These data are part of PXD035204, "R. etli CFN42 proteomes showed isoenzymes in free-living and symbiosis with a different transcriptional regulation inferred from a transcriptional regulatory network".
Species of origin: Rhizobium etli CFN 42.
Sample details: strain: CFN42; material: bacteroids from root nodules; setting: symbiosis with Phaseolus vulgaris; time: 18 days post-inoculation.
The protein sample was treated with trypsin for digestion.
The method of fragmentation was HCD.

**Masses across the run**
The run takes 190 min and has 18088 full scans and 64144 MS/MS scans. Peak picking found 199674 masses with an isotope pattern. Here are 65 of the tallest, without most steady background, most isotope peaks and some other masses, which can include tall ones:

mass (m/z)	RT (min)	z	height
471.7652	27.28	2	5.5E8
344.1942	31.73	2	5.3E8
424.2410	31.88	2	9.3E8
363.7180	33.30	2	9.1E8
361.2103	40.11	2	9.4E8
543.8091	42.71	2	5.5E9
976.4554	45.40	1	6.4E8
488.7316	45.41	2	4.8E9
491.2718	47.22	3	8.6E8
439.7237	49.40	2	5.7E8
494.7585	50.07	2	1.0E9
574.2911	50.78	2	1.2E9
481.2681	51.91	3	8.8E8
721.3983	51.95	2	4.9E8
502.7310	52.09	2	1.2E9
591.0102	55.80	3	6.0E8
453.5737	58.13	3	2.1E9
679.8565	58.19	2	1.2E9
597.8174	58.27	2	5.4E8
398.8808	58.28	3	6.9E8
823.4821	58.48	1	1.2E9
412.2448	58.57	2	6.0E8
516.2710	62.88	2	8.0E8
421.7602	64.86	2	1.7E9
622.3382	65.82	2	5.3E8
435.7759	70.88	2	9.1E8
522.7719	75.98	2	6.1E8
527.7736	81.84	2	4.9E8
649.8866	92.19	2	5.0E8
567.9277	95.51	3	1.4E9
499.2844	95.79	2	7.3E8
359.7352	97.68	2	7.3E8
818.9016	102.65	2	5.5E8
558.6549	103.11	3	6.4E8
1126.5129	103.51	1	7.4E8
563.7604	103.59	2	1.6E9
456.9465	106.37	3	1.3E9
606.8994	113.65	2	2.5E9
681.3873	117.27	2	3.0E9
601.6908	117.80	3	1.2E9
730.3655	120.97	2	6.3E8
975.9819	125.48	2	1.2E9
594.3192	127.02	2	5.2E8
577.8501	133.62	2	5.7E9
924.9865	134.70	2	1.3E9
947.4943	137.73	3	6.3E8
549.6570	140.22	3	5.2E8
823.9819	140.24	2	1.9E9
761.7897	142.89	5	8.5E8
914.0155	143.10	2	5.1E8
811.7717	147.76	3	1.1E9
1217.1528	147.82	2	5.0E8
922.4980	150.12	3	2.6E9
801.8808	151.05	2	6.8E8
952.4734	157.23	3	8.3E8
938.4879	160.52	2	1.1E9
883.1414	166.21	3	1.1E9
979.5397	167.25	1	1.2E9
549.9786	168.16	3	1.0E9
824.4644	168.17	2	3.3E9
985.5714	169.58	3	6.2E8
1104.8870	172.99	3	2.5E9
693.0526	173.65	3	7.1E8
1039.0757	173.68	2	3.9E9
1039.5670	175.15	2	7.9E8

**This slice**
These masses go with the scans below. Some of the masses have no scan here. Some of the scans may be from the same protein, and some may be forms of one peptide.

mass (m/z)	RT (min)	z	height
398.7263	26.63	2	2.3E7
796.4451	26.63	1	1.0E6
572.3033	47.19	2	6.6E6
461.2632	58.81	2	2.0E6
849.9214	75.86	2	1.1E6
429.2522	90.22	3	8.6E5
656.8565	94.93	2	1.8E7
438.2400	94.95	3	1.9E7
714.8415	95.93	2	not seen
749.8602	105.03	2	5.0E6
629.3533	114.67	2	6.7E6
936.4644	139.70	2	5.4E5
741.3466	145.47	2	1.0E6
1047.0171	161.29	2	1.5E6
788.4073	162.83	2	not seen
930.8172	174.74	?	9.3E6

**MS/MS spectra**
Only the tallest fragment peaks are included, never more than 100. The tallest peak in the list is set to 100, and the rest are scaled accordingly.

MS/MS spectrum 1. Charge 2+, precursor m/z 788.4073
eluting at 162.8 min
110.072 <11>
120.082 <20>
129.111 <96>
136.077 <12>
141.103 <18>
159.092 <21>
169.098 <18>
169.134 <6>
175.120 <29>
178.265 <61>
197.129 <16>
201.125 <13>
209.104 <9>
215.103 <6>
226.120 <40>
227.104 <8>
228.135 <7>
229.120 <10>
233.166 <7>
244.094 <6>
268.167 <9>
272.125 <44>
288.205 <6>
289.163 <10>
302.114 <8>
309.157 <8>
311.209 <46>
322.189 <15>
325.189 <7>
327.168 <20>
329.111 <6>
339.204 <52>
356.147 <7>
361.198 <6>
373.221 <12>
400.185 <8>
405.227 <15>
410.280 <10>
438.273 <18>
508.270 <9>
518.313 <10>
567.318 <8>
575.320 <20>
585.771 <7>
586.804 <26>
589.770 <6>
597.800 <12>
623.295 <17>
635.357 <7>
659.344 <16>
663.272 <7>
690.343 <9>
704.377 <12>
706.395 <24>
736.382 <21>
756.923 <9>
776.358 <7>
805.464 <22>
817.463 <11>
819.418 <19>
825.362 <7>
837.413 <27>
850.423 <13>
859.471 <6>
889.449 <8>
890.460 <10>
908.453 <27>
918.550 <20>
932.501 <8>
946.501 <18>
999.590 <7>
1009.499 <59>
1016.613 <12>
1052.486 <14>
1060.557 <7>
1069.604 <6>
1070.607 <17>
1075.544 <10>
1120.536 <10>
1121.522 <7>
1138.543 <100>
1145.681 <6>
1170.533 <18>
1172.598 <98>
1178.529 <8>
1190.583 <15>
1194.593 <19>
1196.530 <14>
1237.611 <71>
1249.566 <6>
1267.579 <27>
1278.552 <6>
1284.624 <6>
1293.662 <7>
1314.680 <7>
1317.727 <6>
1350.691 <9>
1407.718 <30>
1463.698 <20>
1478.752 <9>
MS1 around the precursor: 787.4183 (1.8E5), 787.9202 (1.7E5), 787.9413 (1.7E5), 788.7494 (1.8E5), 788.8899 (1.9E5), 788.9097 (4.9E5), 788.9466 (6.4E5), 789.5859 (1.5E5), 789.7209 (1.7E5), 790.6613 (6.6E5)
Candidates:
1. PAGLVETAFDELASR, firm, 99%
Source protein: Hypothetical conserved protein (RHE_CH03643, Q2K438)
Fragment ions: 120.082 = F immonium, 141.103 = a2, 169.098 = b2, 175.120 = y1, 226.120 = b3, 311.209 = a4, 339.204 = b4, 410.280 = a5, 438.273 = b5, 567.318 = b6, 575.320 = y5, 690.343 = y6, 837.413 = y7, 908.453 = y8, 1009.499 = y9, 1120.536 = y10-H2O, 1121.522 = y10-NH3, 1138.543 = y10, 1237.611 = y11, 1350.691 = y12, 1407.718 = y13, 1478.752 = y14

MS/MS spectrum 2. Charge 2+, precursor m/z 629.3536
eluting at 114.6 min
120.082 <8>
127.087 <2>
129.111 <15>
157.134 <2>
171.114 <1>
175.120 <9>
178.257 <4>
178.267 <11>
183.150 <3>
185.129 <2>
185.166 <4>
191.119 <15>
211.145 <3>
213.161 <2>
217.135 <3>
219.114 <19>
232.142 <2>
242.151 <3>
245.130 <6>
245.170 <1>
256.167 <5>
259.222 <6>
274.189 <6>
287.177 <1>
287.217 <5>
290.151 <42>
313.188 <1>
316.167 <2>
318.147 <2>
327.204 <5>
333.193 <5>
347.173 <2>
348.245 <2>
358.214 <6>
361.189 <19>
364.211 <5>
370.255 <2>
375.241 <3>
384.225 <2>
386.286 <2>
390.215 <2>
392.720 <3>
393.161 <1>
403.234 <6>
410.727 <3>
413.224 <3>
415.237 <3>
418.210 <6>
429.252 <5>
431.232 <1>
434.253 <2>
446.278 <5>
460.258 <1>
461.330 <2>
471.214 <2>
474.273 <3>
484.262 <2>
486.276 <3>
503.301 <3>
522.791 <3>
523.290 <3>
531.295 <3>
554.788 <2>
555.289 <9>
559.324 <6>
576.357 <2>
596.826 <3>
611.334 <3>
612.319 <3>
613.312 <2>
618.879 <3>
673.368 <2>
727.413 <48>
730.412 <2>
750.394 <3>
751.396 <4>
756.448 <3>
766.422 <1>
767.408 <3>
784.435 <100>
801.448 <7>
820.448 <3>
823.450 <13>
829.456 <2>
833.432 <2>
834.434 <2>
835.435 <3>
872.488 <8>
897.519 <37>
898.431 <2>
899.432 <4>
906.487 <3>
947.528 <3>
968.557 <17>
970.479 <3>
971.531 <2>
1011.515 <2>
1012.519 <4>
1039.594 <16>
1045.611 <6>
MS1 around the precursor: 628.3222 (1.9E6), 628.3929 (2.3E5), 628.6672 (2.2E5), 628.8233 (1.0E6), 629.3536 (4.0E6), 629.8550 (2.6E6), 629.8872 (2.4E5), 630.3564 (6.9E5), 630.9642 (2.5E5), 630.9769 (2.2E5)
Candidates:
1. AFAALGPAGVEVR, firm, 99%
Source protein: Probable transcriptional regulator protein, Fnr/CRP family (RHE_PD00288, Q8KLH0)
Fragment ions: 120.082 = F immonium, 157.134 = int AL-CO, 171.114 = int LG, 175.120 = y1, 185.129 = int AL, 191.119 = a2, 219.114 = b2, 242.151 = int ALG, 256.167 = int AAL, 274.189 = y2, 290.151 = b3, 313.188 = int AALG, 333.193 = a4, 361.189 = b4, 364.211 = y7^2, 392.720 = y8^2, 403.234 = y3, 446.278 = a5, 474.273 = b5, 503.301 = a6, 531.295 = b6, 559.324 = y5, 727.413 = y7, 766.422 = y8-H2O, 767.408 = y8-NH3, 784.435 = y8, 897.519 = y9, 968.557 = y10, 1039.594 = y11

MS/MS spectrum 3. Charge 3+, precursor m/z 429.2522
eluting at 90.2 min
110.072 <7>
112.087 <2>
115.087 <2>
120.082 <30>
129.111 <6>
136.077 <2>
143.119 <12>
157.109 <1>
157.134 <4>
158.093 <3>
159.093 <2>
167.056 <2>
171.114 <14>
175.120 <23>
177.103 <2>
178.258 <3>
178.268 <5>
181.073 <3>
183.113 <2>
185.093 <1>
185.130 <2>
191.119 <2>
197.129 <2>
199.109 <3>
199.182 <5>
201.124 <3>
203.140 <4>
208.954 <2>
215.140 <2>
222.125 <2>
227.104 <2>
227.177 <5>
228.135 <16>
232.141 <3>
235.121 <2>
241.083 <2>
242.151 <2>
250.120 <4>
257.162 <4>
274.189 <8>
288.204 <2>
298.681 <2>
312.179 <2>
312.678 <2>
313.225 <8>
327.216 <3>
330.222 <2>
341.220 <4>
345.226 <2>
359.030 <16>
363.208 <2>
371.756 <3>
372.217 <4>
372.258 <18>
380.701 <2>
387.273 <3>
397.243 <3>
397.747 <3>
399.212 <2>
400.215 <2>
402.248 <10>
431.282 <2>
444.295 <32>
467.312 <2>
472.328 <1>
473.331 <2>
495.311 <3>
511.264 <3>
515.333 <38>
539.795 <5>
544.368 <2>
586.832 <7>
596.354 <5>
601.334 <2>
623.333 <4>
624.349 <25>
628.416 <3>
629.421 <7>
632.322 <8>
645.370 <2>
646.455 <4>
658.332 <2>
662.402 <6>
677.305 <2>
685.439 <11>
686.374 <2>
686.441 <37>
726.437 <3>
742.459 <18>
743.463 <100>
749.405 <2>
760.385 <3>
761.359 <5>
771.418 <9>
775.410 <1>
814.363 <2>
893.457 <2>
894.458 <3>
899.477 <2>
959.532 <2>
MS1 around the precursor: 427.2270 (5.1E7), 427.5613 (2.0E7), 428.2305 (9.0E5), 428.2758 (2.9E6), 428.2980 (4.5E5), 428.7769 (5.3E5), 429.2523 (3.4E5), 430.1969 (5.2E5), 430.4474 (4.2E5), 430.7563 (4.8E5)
Candidates:
1. LGRPAEFAGLVR, firm, 99%
Source protein: Probable 3-hydroxyacyl-CoA dehydrogenase protein (RHE_PC00067, Q2K1B1)
Fragment ions: 112.087 = R-NH3 immonium, 120.082 = F immonium, 143.119 = a2, 157.109 = y1-H2O, 158.093 = y1-NH3, 171.114 = b2, 175.120 = y1, 242.151 = int AGL, 257.162 = y2-NH3, 274.189 = y2, 312.678 = b6^2, 327.216 = b3, 341.220 = int AGLV, 387.273 = y3, 444.295 = y4, 467.312 = a5, 495.311 = b5, 515.333 = y5, 586.832 = y11^2, 596.354 = a6, 624.349 = b6, 645.370 = y6-NH3, 662.402 = y6, 771.418 = b7, 899.477 = b9, 959.532 = y9

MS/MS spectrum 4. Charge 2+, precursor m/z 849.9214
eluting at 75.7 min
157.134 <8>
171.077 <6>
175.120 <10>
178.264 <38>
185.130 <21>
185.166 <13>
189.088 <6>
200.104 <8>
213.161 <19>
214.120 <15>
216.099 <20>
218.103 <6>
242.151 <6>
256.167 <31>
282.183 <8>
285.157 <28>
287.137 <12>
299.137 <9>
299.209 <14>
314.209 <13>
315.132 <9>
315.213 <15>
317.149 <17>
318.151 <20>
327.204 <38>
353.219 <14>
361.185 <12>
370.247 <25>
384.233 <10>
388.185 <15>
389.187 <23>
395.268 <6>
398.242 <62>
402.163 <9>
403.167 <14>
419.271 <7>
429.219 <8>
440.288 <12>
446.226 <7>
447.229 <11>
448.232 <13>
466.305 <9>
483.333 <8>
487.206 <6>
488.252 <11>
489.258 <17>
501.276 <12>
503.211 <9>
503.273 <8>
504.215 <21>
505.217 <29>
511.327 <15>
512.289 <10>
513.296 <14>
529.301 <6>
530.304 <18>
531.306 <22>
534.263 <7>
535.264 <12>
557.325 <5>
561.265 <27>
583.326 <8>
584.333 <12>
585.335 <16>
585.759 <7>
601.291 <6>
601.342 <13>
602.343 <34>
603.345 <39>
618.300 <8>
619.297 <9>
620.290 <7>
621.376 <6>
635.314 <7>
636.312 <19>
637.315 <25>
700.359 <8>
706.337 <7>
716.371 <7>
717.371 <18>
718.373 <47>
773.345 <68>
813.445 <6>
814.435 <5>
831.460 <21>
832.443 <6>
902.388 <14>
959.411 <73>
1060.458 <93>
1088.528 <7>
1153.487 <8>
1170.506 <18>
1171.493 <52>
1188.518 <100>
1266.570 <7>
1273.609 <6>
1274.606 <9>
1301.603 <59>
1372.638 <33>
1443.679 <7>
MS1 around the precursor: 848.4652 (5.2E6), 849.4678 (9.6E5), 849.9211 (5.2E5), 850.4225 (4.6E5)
Candidates:
1. LAAAAIQTGEPDAEGER, firm, 99%
Source protein: Probable 3-hydroxyacyl-CoA dehydrogenase protein (RHE_PC00067, Q2K1B1)
Fragment ions: 157.134 = a2, 175.120 = y1, 185.130 = b2, 214.120 = int AAA, 242.151 = int IQ, 256.167 = b3, 285.157 = int AAAA, 287.137 = y2-NH3, 299.209 = a4, 327.204 = b4, 361.185 = y3, 370.247 = a5, 398.242 = b5, 483.333 = a6, 511.327 = b6, 561.265 = y5, 585.759 = y11-H2O^2, 621.376 = b7-H2O, 773.345 = y7, 902.388 = y8, 959.411 = y9, 1060.458 = y10, 1170.506 = y11-H2O, 1171.493 = y11-NH3, 1188.518 = y11, 1301.603 = y12, 1372.638 = y13, 1443.679 = y14

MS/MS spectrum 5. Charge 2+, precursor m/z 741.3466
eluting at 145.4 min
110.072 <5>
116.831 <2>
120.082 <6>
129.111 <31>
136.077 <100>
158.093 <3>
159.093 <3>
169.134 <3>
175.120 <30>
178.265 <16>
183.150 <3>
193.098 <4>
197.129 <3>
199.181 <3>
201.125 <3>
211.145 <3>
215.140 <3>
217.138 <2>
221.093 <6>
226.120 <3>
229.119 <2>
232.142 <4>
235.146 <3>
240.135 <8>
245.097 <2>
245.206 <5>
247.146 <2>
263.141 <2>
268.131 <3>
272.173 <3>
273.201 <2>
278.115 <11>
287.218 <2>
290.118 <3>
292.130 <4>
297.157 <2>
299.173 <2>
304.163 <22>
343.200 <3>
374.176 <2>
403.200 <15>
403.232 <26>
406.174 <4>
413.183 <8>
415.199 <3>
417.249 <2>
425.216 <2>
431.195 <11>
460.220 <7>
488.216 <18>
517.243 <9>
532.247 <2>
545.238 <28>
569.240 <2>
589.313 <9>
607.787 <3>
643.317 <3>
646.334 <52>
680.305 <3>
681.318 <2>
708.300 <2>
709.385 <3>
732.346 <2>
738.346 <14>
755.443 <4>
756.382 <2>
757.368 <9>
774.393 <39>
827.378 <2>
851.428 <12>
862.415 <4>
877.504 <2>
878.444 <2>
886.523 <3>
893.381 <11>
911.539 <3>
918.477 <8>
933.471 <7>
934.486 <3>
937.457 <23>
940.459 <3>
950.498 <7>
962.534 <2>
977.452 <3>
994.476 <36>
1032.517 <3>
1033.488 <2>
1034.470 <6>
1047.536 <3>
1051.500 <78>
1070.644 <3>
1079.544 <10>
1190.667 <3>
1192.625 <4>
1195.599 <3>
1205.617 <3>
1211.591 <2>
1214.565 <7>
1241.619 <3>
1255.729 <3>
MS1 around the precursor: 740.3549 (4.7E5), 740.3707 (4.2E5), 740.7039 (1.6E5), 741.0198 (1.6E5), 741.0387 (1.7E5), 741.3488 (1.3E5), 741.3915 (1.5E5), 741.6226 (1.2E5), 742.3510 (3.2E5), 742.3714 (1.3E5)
Candidates:
1. (pyro)-QGVYGGYQGWVER, firm, 99%
Source protein: Hypothetical conserved protein (RHE_CH03643, Q2K438)
Fragment ions: 136.077 = Y immonium, 158.093 = y1-NH3, 159.093 = W immonium, 175.120 = y1, 193.098 = int YG-CO, 201.125 = int VE-CO, 221.093 = int YG, 229.119 = int VE, 235.146 = int VY-CO, 240.135 = a3, 263.141 = int VY, 268.131 = b3, 278.115 = int YGG, 292.130 = int YQ, 304.163 = y2, 403.200 = a4, 403.232 = y3, 406.174 = int GGYQ, 413.183 = b4-H2O, 415.199 = int WVE, 431.195 = b4, 460.220 = a5, 488.216 = b5, 517.243 = y9-H2O^2, 545.238 = b6, 589.313 = y4, 607.787 = y10^2, 646.334 = y5, 680.305 = a7, 708.300 = b7, 732.346 = precursor-H2O^2, 756.382 = y6-H2O, 757.368 = y6-NH3, 774.393 = y6, 893.381 = b9, 937.457 = y7, 977.452 = y8-NH3, 994.476 = y8, 1033.488 = y9-H2O, 1034.470 = y9-NH3, 1051.500 = y9, 1214.565 = y10

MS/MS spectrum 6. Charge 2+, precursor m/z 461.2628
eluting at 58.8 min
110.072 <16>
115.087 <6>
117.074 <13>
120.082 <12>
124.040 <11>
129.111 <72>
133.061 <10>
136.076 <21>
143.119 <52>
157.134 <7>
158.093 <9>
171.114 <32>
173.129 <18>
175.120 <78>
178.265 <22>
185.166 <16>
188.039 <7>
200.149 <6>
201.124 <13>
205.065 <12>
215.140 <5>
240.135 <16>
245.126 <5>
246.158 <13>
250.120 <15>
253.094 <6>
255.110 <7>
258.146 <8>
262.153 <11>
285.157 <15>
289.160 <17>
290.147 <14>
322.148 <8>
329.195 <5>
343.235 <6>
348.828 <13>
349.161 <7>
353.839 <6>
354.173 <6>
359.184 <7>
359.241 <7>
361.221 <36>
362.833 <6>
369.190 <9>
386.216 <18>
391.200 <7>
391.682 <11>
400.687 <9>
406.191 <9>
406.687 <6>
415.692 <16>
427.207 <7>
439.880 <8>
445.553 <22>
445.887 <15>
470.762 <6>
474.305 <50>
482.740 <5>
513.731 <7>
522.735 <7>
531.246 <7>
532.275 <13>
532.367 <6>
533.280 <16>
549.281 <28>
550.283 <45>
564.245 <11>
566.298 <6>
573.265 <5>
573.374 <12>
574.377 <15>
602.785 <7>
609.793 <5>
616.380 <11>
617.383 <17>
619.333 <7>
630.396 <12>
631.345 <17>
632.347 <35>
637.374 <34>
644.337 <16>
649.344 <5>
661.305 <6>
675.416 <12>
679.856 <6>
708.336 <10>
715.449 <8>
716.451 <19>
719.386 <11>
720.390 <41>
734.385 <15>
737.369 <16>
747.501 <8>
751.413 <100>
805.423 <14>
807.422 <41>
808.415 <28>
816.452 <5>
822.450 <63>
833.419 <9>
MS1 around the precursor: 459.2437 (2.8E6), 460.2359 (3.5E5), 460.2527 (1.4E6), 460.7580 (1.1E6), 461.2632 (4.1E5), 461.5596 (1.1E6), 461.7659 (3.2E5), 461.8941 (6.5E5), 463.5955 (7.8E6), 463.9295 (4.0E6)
Candidates:
1. VANYLVSR, firm, 99%
Source protein: Probable transcriptional regulator protein, Fnr/CRP family (RHE_PD00288, Q8KLH0)
Fragment ions: 136.076 = Y immonium, 143.119 = a2, 158.093 = y1-NH3, 171.114 = b2, 175.120 = y1, 245.126 = y2-NH3, 262.153 = y2, 285.157 = b3, 361.221 = y3, 391.200 = int NYL, 474.305 = y4, 637.374 = y5, 734.385 = y6-NH3, 751.413 = y6, 805.423 = y7-NH3, 822.450 = y7

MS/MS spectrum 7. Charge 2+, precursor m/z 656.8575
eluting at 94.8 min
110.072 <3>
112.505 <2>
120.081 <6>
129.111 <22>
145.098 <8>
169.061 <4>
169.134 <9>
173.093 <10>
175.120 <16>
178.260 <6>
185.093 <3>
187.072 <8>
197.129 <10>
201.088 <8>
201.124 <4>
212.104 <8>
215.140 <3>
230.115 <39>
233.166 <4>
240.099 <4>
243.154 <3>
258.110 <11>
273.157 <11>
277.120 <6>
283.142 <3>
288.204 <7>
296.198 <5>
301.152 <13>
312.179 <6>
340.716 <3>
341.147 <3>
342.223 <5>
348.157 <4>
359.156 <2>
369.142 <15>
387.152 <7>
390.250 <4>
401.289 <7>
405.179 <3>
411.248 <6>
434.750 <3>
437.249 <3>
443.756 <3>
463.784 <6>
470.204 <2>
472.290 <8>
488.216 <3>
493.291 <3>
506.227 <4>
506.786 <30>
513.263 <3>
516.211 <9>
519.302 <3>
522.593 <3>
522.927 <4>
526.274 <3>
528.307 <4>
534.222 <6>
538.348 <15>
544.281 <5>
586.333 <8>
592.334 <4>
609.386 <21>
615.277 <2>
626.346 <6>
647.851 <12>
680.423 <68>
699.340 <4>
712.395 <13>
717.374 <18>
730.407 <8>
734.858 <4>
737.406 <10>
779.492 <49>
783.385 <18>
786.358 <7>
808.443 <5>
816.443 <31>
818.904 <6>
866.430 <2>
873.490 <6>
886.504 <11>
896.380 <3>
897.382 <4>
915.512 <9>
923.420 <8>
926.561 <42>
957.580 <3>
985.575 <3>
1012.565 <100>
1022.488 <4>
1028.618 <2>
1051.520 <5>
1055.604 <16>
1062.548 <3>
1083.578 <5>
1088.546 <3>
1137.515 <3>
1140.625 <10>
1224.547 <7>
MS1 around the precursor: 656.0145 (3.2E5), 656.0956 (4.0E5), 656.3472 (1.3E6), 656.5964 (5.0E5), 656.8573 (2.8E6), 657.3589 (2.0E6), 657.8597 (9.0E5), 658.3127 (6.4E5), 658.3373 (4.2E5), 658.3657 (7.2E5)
Candidates:
1. EGAEFVAAHIIR, firm, 99%
Source protein: Hypothetical conserved protein (RHE_CH03643, Q2K438)
Fragment ions: 110.072 = H immonium, 120.081 = F immonium, 169.061 = b2-H2O, 173.093 = int AE-CO, 175.120 = y1, 187.072 = b2, 201.088 = int AE, 230.115 = a3, 240.099 = b3-H2O, 258.110 = b3, 277.120 = int EF, 288.204 = y2, 340.716 = y6^2, 348.157 = int AEF, 359.156 = a4, 369.142 = b4-H2O, 387.152 = b4, 390.250 = y7^2, 401.289 = y3, 405.179 = int GAEF, 463.784 = y8^2, 506.227 = a5, 513.263 = b10^2, 516.211 = b5-H2O, 519.302 = y9-H2O^2, 528.307 = y9^2, 534.222 = b5, 538.348 = y4, 592.334 = y11^2, 609.386 = y5, 615.277 = b6-H2O, 647.851 = precursor-H2O^2, 680.423 = y6, 779.492 = y7, 926.561 = y8, 1055.604 = y9

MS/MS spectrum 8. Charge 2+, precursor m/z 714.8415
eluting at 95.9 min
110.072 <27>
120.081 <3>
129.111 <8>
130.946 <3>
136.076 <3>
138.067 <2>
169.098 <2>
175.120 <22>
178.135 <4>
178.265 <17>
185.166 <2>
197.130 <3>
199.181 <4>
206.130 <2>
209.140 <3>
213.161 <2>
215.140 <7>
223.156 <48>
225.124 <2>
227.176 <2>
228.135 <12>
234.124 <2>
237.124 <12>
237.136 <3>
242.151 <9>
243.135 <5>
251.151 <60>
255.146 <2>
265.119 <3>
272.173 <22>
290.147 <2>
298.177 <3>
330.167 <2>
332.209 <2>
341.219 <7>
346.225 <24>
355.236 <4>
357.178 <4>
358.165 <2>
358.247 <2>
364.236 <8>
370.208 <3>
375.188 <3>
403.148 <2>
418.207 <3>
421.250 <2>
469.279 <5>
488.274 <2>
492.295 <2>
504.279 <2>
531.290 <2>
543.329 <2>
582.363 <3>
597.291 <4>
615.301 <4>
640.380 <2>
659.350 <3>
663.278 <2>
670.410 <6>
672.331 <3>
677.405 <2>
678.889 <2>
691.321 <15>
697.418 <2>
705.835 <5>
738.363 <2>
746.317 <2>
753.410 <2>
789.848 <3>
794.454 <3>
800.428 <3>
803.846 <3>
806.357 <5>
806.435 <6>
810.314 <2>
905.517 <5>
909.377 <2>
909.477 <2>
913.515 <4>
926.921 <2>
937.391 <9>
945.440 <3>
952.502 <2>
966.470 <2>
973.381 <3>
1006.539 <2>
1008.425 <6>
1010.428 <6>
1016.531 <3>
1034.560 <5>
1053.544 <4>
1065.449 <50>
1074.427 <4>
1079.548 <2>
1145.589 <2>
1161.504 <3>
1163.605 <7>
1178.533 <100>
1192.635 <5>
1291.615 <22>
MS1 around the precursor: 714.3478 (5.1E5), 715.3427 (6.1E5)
Candidates:
1. HLLGAMDC(cam)IAGDR, firm, 99%
Source protein: Probable transcriptional regulator protein, Fnr/CRP family (RHE_PD00288, Q8KLH0)
Fragment ions: 110.072 = H immonium, 175.120 = y1, 199.181 = int LL-CO, 223.156 = a2, 227.176 = int LL, 242.151 = int LGA, 251.151 = b2, 290.147 = y2, 346.225 = b3-H2O, 355.236 = int LLGA, 357.178 = int IAGD, 364.236 = b3, 418.207 = y4, 492.295 = b5, 531.290 = y5, 691.321 = y6, 705.835 = precursor-H2O^2, 738.363 = b7, 806.357 = y7, 937.391 = y8, 1008.425 = y9, 1065.449 = y10, 1161.504 = y11-NH3, 1178.533 = y11, 1291.615 = y12

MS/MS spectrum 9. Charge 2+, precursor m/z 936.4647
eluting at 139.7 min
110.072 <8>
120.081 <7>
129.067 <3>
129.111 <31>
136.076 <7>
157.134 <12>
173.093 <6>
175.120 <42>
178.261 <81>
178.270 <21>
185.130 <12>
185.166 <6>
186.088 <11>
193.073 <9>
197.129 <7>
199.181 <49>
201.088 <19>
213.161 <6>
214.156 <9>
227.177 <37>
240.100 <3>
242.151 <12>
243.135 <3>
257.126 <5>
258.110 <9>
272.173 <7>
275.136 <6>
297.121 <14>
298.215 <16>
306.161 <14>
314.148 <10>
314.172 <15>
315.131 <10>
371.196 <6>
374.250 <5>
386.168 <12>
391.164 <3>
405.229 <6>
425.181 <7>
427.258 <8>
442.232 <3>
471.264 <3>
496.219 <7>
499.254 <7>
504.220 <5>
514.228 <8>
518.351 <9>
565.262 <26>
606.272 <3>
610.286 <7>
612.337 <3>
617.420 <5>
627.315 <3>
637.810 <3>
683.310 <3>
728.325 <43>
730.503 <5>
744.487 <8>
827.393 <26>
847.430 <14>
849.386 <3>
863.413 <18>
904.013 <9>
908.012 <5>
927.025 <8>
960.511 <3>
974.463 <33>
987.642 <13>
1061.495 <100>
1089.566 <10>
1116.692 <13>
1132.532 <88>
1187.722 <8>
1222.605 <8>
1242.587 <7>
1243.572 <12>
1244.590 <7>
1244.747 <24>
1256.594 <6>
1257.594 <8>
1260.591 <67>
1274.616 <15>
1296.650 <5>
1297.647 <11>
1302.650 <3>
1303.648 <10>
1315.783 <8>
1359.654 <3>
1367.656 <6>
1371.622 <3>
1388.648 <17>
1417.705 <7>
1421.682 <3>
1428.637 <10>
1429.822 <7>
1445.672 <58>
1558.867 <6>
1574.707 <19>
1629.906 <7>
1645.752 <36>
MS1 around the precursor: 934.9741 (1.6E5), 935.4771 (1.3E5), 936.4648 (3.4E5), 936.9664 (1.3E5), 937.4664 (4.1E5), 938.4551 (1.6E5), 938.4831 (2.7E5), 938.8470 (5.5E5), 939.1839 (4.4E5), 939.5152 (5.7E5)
Candidates:
1. IIAEGQQASFVYC(cam)VMR, firm, 99%
Source protein: Probable transcriptional regulator protein, Fnr/CRP family (RHE_PD00288, Q8KLH0)
Fragment ions: 120.081 = F immonium, 136.076 = Y immonium, 157.134 = int IA-CO, 173.093 = int AE-CO, 175.120 = y1, 185.130 = int IA, 186.088 = int GQ, 199.181 = a2, 201.088 = int AE, 227.177 = b2, 240.100 = int AEG-H2O, 257.126 = int QQ, 258.110 = int AEG, 297.121 = int EGQ-H2O, 298.215 = b3, 306.161 = y2, 314.148 = int GQQ, 314.172 = int IAE, 315.131 = int EGQ, 371.196 = int IAEG, 386.168 = int AEGQ, 405.229 = y3, 427.258 = b4, 565.262 = y4, 612.337 = b6, 728.325 = y5, 827.393 = y6, 974.463 = y7, 1061.495 = y8, 1132.532 = y9, 1242.587 = y10-H2O, 1243.572 = y10-NH3, 1260.591 = y10, 1371.622 = y11-NH3, 1388.648 = y11, 1428.637 = y12-NH3, 1445.672 = y12, 1574.707 = y13, 1645.752 = y14

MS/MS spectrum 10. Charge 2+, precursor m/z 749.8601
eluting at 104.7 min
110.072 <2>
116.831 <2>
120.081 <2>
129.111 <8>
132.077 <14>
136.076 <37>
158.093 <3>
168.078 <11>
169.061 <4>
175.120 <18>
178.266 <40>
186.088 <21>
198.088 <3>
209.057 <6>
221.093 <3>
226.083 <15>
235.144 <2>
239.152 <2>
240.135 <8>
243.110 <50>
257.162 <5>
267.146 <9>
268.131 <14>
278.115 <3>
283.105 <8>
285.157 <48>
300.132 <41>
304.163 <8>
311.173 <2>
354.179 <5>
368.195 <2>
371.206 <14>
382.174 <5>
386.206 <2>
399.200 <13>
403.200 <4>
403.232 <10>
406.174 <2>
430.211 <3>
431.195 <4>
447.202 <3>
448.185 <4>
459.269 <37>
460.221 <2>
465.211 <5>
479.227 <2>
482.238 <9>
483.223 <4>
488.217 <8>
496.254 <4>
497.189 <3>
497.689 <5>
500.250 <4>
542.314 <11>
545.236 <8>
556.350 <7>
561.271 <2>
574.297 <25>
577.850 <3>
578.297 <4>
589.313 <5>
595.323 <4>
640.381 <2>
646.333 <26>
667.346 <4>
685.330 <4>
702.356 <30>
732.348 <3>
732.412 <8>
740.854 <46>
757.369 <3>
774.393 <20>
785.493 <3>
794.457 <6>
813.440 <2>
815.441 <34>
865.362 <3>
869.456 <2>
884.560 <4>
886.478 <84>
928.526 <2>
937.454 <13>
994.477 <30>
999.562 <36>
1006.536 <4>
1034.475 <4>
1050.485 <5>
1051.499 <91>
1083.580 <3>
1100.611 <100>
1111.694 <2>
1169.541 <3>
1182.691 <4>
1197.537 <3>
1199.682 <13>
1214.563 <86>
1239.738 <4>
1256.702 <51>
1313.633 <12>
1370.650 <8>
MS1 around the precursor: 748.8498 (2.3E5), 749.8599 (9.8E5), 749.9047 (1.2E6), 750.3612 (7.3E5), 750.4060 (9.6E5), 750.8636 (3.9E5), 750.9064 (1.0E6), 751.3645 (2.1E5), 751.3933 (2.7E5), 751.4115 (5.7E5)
Compared with scan 5, this peptide measures about 17.03 Da heavier. The peaks in common include scan 5's y3, y4, y5, y6, y7, y8, y9 and y10. Shifted by that mass: that scan's b3 to 285.157.
Candidates:
1. QGVYGGYQGWVER, firm, 99%
Source protein: Hypothetical conserved protein (RHE_CH03643, Q2K438)
Fragment ions: 136.076 = Y immonium, 158.093 = a2, 168.078 = b2-H2O, 169.061 = b2-NH3, 175.120 = y1, 186.088 = b2, 221.093 = int YG, 257.162 = a3, 267.146 = b3-H2O, 268.131 = b3-NH3, 278.115 = int YGG, 285.157 = b3, 304.163 = y2, 386.206 = y3-NH3, 403.232 = y3, 406.174 = int GGYQ, 430.211 = b4-H2O, 431.195 = b4-NH3, 488.217 = b5-NH3, 545.236 = b6-NH3, 589.313 = y4, 646.333 = y5, 740.854 = precursor-H2O^2, 757.369 = y6-NH3, 774.393 = y6, 937.454 = y7, 994.477 = y8, 1034.475 = y9-NH3, 1051.499 = y9, 1197.537 = y10-NH3, 1214.563 = y10, 1313.633 = y11, 1370.650 = y12

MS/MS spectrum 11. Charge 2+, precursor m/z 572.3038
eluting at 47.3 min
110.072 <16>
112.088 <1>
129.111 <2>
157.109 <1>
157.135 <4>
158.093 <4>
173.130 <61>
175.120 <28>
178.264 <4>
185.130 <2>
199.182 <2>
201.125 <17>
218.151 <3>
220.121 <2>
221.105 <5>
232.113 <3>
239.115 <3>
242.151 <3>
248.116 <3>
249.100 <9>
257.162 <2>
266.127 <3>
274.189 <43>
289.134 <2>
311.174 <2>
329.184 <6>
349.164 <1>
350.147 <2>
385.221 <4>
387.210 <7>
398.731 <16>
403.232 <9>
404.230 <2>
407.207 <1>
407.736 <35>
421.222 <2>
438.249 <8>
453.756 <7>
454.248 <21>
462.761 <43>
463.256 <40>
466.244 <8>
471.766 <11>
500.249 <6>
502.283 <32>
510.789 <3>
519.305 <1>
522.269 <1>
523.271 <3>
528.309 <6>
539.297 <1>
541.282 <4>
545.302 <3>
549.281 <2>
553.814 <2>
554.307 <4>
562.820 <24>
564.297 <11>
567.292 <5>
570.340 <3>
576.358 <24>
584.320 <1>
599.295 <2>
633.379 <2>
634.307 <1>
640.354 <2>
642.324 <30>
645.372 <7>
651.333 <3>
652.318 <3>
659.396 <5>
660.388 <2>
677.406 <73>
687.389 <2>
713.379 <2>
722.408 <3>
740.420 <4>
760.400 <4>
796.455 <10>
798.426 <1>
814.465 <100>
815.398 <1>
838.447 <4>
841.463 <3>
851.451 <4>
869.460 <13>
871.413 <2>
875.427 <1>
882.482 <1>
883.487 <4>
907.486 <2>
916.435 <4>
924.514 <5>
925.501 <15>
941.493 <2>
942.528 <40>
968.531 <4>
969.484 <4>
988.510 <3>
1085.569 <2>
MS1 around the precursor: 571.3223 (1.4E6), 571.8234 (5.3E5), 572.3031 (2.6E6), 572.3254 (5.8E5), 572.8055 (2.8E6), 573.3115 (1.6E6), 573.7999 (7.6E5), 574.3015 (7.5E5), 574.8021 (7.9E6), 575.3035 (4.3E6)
Candidates:
1. ALADRDPVMR, tentative, 50%
2. something unlisted, tentative, 50%
Source protein: Probable transcriptional regulator protein, Fnr/CRP family (RHE_PD00288, Q8KLH0), if the peptide is right
Fragment ions: 112.088 = R-NH3 immonium, 157.109 = y1-H2O, 157.135 = a2, 158.093 = y1-NH3, 175.120 = y1, 185.130 = b2, 289.134 = y2-NH3, 387.210 = y6^2, 502.283 = y4, 599.295 = y5-H2O, 642.324 = b6, 838.447 = b8, 871.413 = y7-NH3, 941.493 = a9, 969.484 = b9

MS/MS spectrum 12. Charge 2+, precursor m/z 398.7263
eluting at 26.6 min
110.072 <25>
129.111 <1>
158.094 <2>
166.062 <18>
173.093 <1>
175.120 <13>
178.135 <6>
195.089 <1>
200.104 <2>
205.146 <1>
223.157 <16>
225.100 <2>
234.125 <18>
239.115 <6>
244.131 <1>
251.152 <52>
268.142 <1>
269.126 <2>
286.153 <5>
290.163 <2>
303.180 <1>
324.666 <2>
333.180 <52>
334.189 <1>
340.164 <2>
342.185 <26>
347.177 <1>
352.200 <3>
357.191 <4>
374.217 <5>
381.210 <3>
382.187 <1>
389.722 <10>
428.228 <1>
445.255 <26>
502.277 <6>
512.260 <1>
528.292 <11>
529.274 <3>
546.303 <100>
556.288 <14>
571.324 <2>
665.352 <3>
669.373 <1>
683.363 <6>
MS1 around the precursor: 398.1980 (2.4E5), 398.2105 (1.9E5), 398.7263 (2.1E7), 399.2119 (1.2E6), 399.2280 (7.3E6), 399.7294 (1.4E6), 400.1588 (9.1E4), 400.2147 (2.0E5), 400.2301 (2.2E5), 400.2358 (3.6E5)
Candidates:
1. LHTAAQR, firm, 99%
Source protein: Probable transcriptional regulator protein, Fnr/CRP family (RHE_PD00288, Q8KLH0)
Fragment ions: 110.072 = H immonium, 158.094 = y1-NH3, 173.093 = int TA, 175.120 = y1, 200.104 = int AQ, 223.157 = a2, 239.115 = int HT, 244.131 = int TAA, 251.152 = b2, 286.153 = y2-NH3, 303.180 = y2, 333.180 = y6-H2O^2, 334.189 = b3-H2O, 342.185 = y6^2, 352.200 = b3, 357.191 = y3-NH3, 374.217 = y3, 389.722 = precursor-H2O^2, 428.228 = y4-NH3, 445.255 = y4, 528.292 = y5-H2O, 529.274 = y5-NH3, 546.303 = y5, 665.352 = y6-H2O, 683.363 = y6

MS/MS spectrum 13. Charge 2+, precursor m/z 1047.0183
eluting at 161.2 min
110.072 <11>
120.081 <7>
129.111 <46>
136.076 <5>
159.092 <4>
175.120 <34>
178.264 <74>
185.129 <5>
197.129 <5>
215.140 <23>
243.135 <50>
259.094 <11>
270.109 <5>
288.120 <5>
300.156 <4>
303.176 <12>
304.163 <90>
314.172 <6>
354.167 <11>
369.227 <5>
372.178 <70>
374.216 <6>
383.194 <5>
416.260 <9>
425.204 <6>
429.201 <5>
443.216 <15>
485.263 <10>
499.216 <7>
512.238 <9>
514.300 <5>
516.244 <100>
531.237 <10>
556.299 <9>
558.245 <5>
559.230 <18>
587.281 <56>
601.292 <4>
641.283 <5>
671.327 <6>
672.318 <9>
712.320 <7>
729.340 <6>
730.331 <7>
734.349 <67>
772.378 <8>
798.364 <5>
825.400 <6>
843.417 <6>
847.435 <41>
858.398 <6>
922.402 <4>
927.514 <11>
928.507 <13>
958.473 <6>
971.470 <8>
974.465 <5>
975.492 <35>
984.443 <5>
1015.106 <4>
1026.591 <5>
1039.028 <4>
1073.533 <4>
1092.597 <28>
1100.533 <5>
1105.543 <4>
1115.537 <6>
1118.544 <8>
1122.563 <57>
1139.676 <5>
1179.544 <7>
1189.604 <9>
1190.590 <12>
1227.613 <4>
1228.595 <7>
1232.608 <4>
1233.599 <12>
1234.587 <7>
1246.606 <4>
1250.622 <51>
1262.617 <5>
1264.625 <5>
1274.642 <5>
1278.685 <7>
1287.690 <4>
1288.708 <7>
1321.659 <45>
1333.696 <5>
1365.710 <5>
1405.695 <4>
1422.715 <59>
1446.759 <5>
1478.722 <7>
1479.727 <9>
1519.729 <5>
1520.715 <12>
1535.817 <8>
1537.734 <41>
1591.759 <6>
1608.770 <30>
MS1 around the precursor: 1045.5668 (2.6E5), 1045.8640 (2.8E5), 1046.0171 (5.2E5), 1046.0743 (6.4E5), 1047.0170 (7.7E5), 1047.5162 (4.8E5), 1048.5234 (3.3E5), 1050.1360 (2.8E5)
Candidates:
1. IEELADTAQFQIFAPDER, firm, 99%
Source protein: Probable transcriptional regulator protein, Fnr/CRP family (RHE_PD00288, Q8KLH0)
Fragment ions: 120.081 = F immonium, 175.120 = y1, 185.129 = int LA, 215.140 = a2, 243.135 = b2, 259.094 = int EE, 270.109 = int ADT-H2O, 288.120 = int ADT, 300.156 = int LAD, 304.163 = y2, 314.172 = int ELA, 354.167 = b3-H2O, 372.178 = b3, 429.201 = int ELAD, 443.216 = int EELA, 485.263 = b4, 499.216 = y4-NH3, 516.244 = y4, 556.299 = b5, 587.281 = y5, 671.327 = b6, 734.349 = y6, 772.378 = b7, 825.400 = b8-H2O, 843.417 = b8, 847.435 = y7, 958.473 = y8-NH3, 971.470 = b9, 975.492 = y8, 1100.533 = b10-H2O, 1105.543 = y9-NH3, 1118.544 = b10, 1122.563 = y9, 1228.595 = b11-H2O, 1232.608 = y10-H2O, 1233.599 = y10-NH3, 1246.606 = b11, 1250.622 = y10, 1321.659 = y11, 1422.715 = y12, 1519.729 = y13-H2O, 1520.715 = y13-NH3, 1537.734 = y13, 1591.759 = y14-NH3, 1608.770 = y14

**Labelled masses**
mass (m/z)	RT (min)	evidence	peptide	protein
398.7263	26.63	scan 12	LHTAAQR	Probable transcriptional regulator protein, Fnr/CRP family (Q8KLH0)
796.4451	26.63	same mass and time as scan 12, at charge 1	LHTAAQR	Probable transcriptional regulator protein, Fnr/CRP family (Q8KLH0)
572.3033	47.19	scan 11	ALADRDPVMR (uncertain)	Probable transcriptional regulator protein, Fnr/CRP family (Q8KLH0), if the peptide is right
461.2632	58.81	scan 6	VANYLVSR	Probable transcriptional regulator protein, Fnr/CRP family (Q8KLH0)
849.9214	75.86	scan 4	LAAAAIQTGEPDAEGER	Probable 3-hydroxyacyl-CoA dehydrogenase protein (Q2K1B1)
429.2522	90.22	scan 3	LGRPAEFAGLVR	Probable 3-hydroxyacyl-CoA dehydrogenase protein (Q2K1B1)
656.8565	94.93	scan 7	EGAEFVAAHIIR	Hypothetical conserved protein (Q2K438)
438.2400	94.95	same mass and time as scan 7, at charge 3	EGAEFVAAHIIR	Hypothetical conserved protein (Q2K438)
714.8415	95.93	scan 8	HLLGAMDC(cam)IAGDR	Probable transcriptional regulator protein, Fnr/CRP family (Q8KLH0)
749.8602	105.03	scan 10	QGVYGGYQGWVER	Hypothetical conserved protein (Q2K438)
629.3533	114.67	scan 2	AFAALGPAGVEVR	Probable transcriptional regulator protein, Fnr/CRP family (Q8KLH0)
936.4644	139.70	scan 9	IIAEGQQASFVYC(cam)VMR	Probable transcriptional regulator protein, Fnr/CRP family (Q8KLH0)
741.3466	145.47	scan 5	(pyro)-QGVYGGYQGWVER	Hypothetical conserved protein (Q2K438)
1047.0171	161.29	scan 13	IEELADTAQFQIFAPDER	Probable transcriptional regulator protein, Fnr/CRP family (Q8KLH0)
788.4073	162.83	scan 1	PAGLVETAFDELASR	Hypothetical conserved protein (Q2K438)
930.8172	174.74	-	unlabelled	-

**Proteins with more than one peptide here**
- Scans 1, 5, 7 and 10: 3 peptides of Hypothetical conserved protein (RHE_CH03643, Q2K438). These scans cover residues 154-168, 255-267 and 314-325 of its 350 residues.
- Scans 2, 6, 8, 9, 12 and 13: 6 peptides of Probable transcriptional regulator protein, Fnr/CRP family (RHE_PD00288, Q8KLH0). These scans cover residues 22-55, 133-160 and 193-205 of its 221 residues. Scan 11 may belong here too.
- Scans 3 and 4: 2 peptides of Probable 3-hydroxyacyl-CoA dehydrogenase protein (RHE_PC00067, Q2K1B1). These scans cover residues 124-140 and 220-231 of its 255 residues.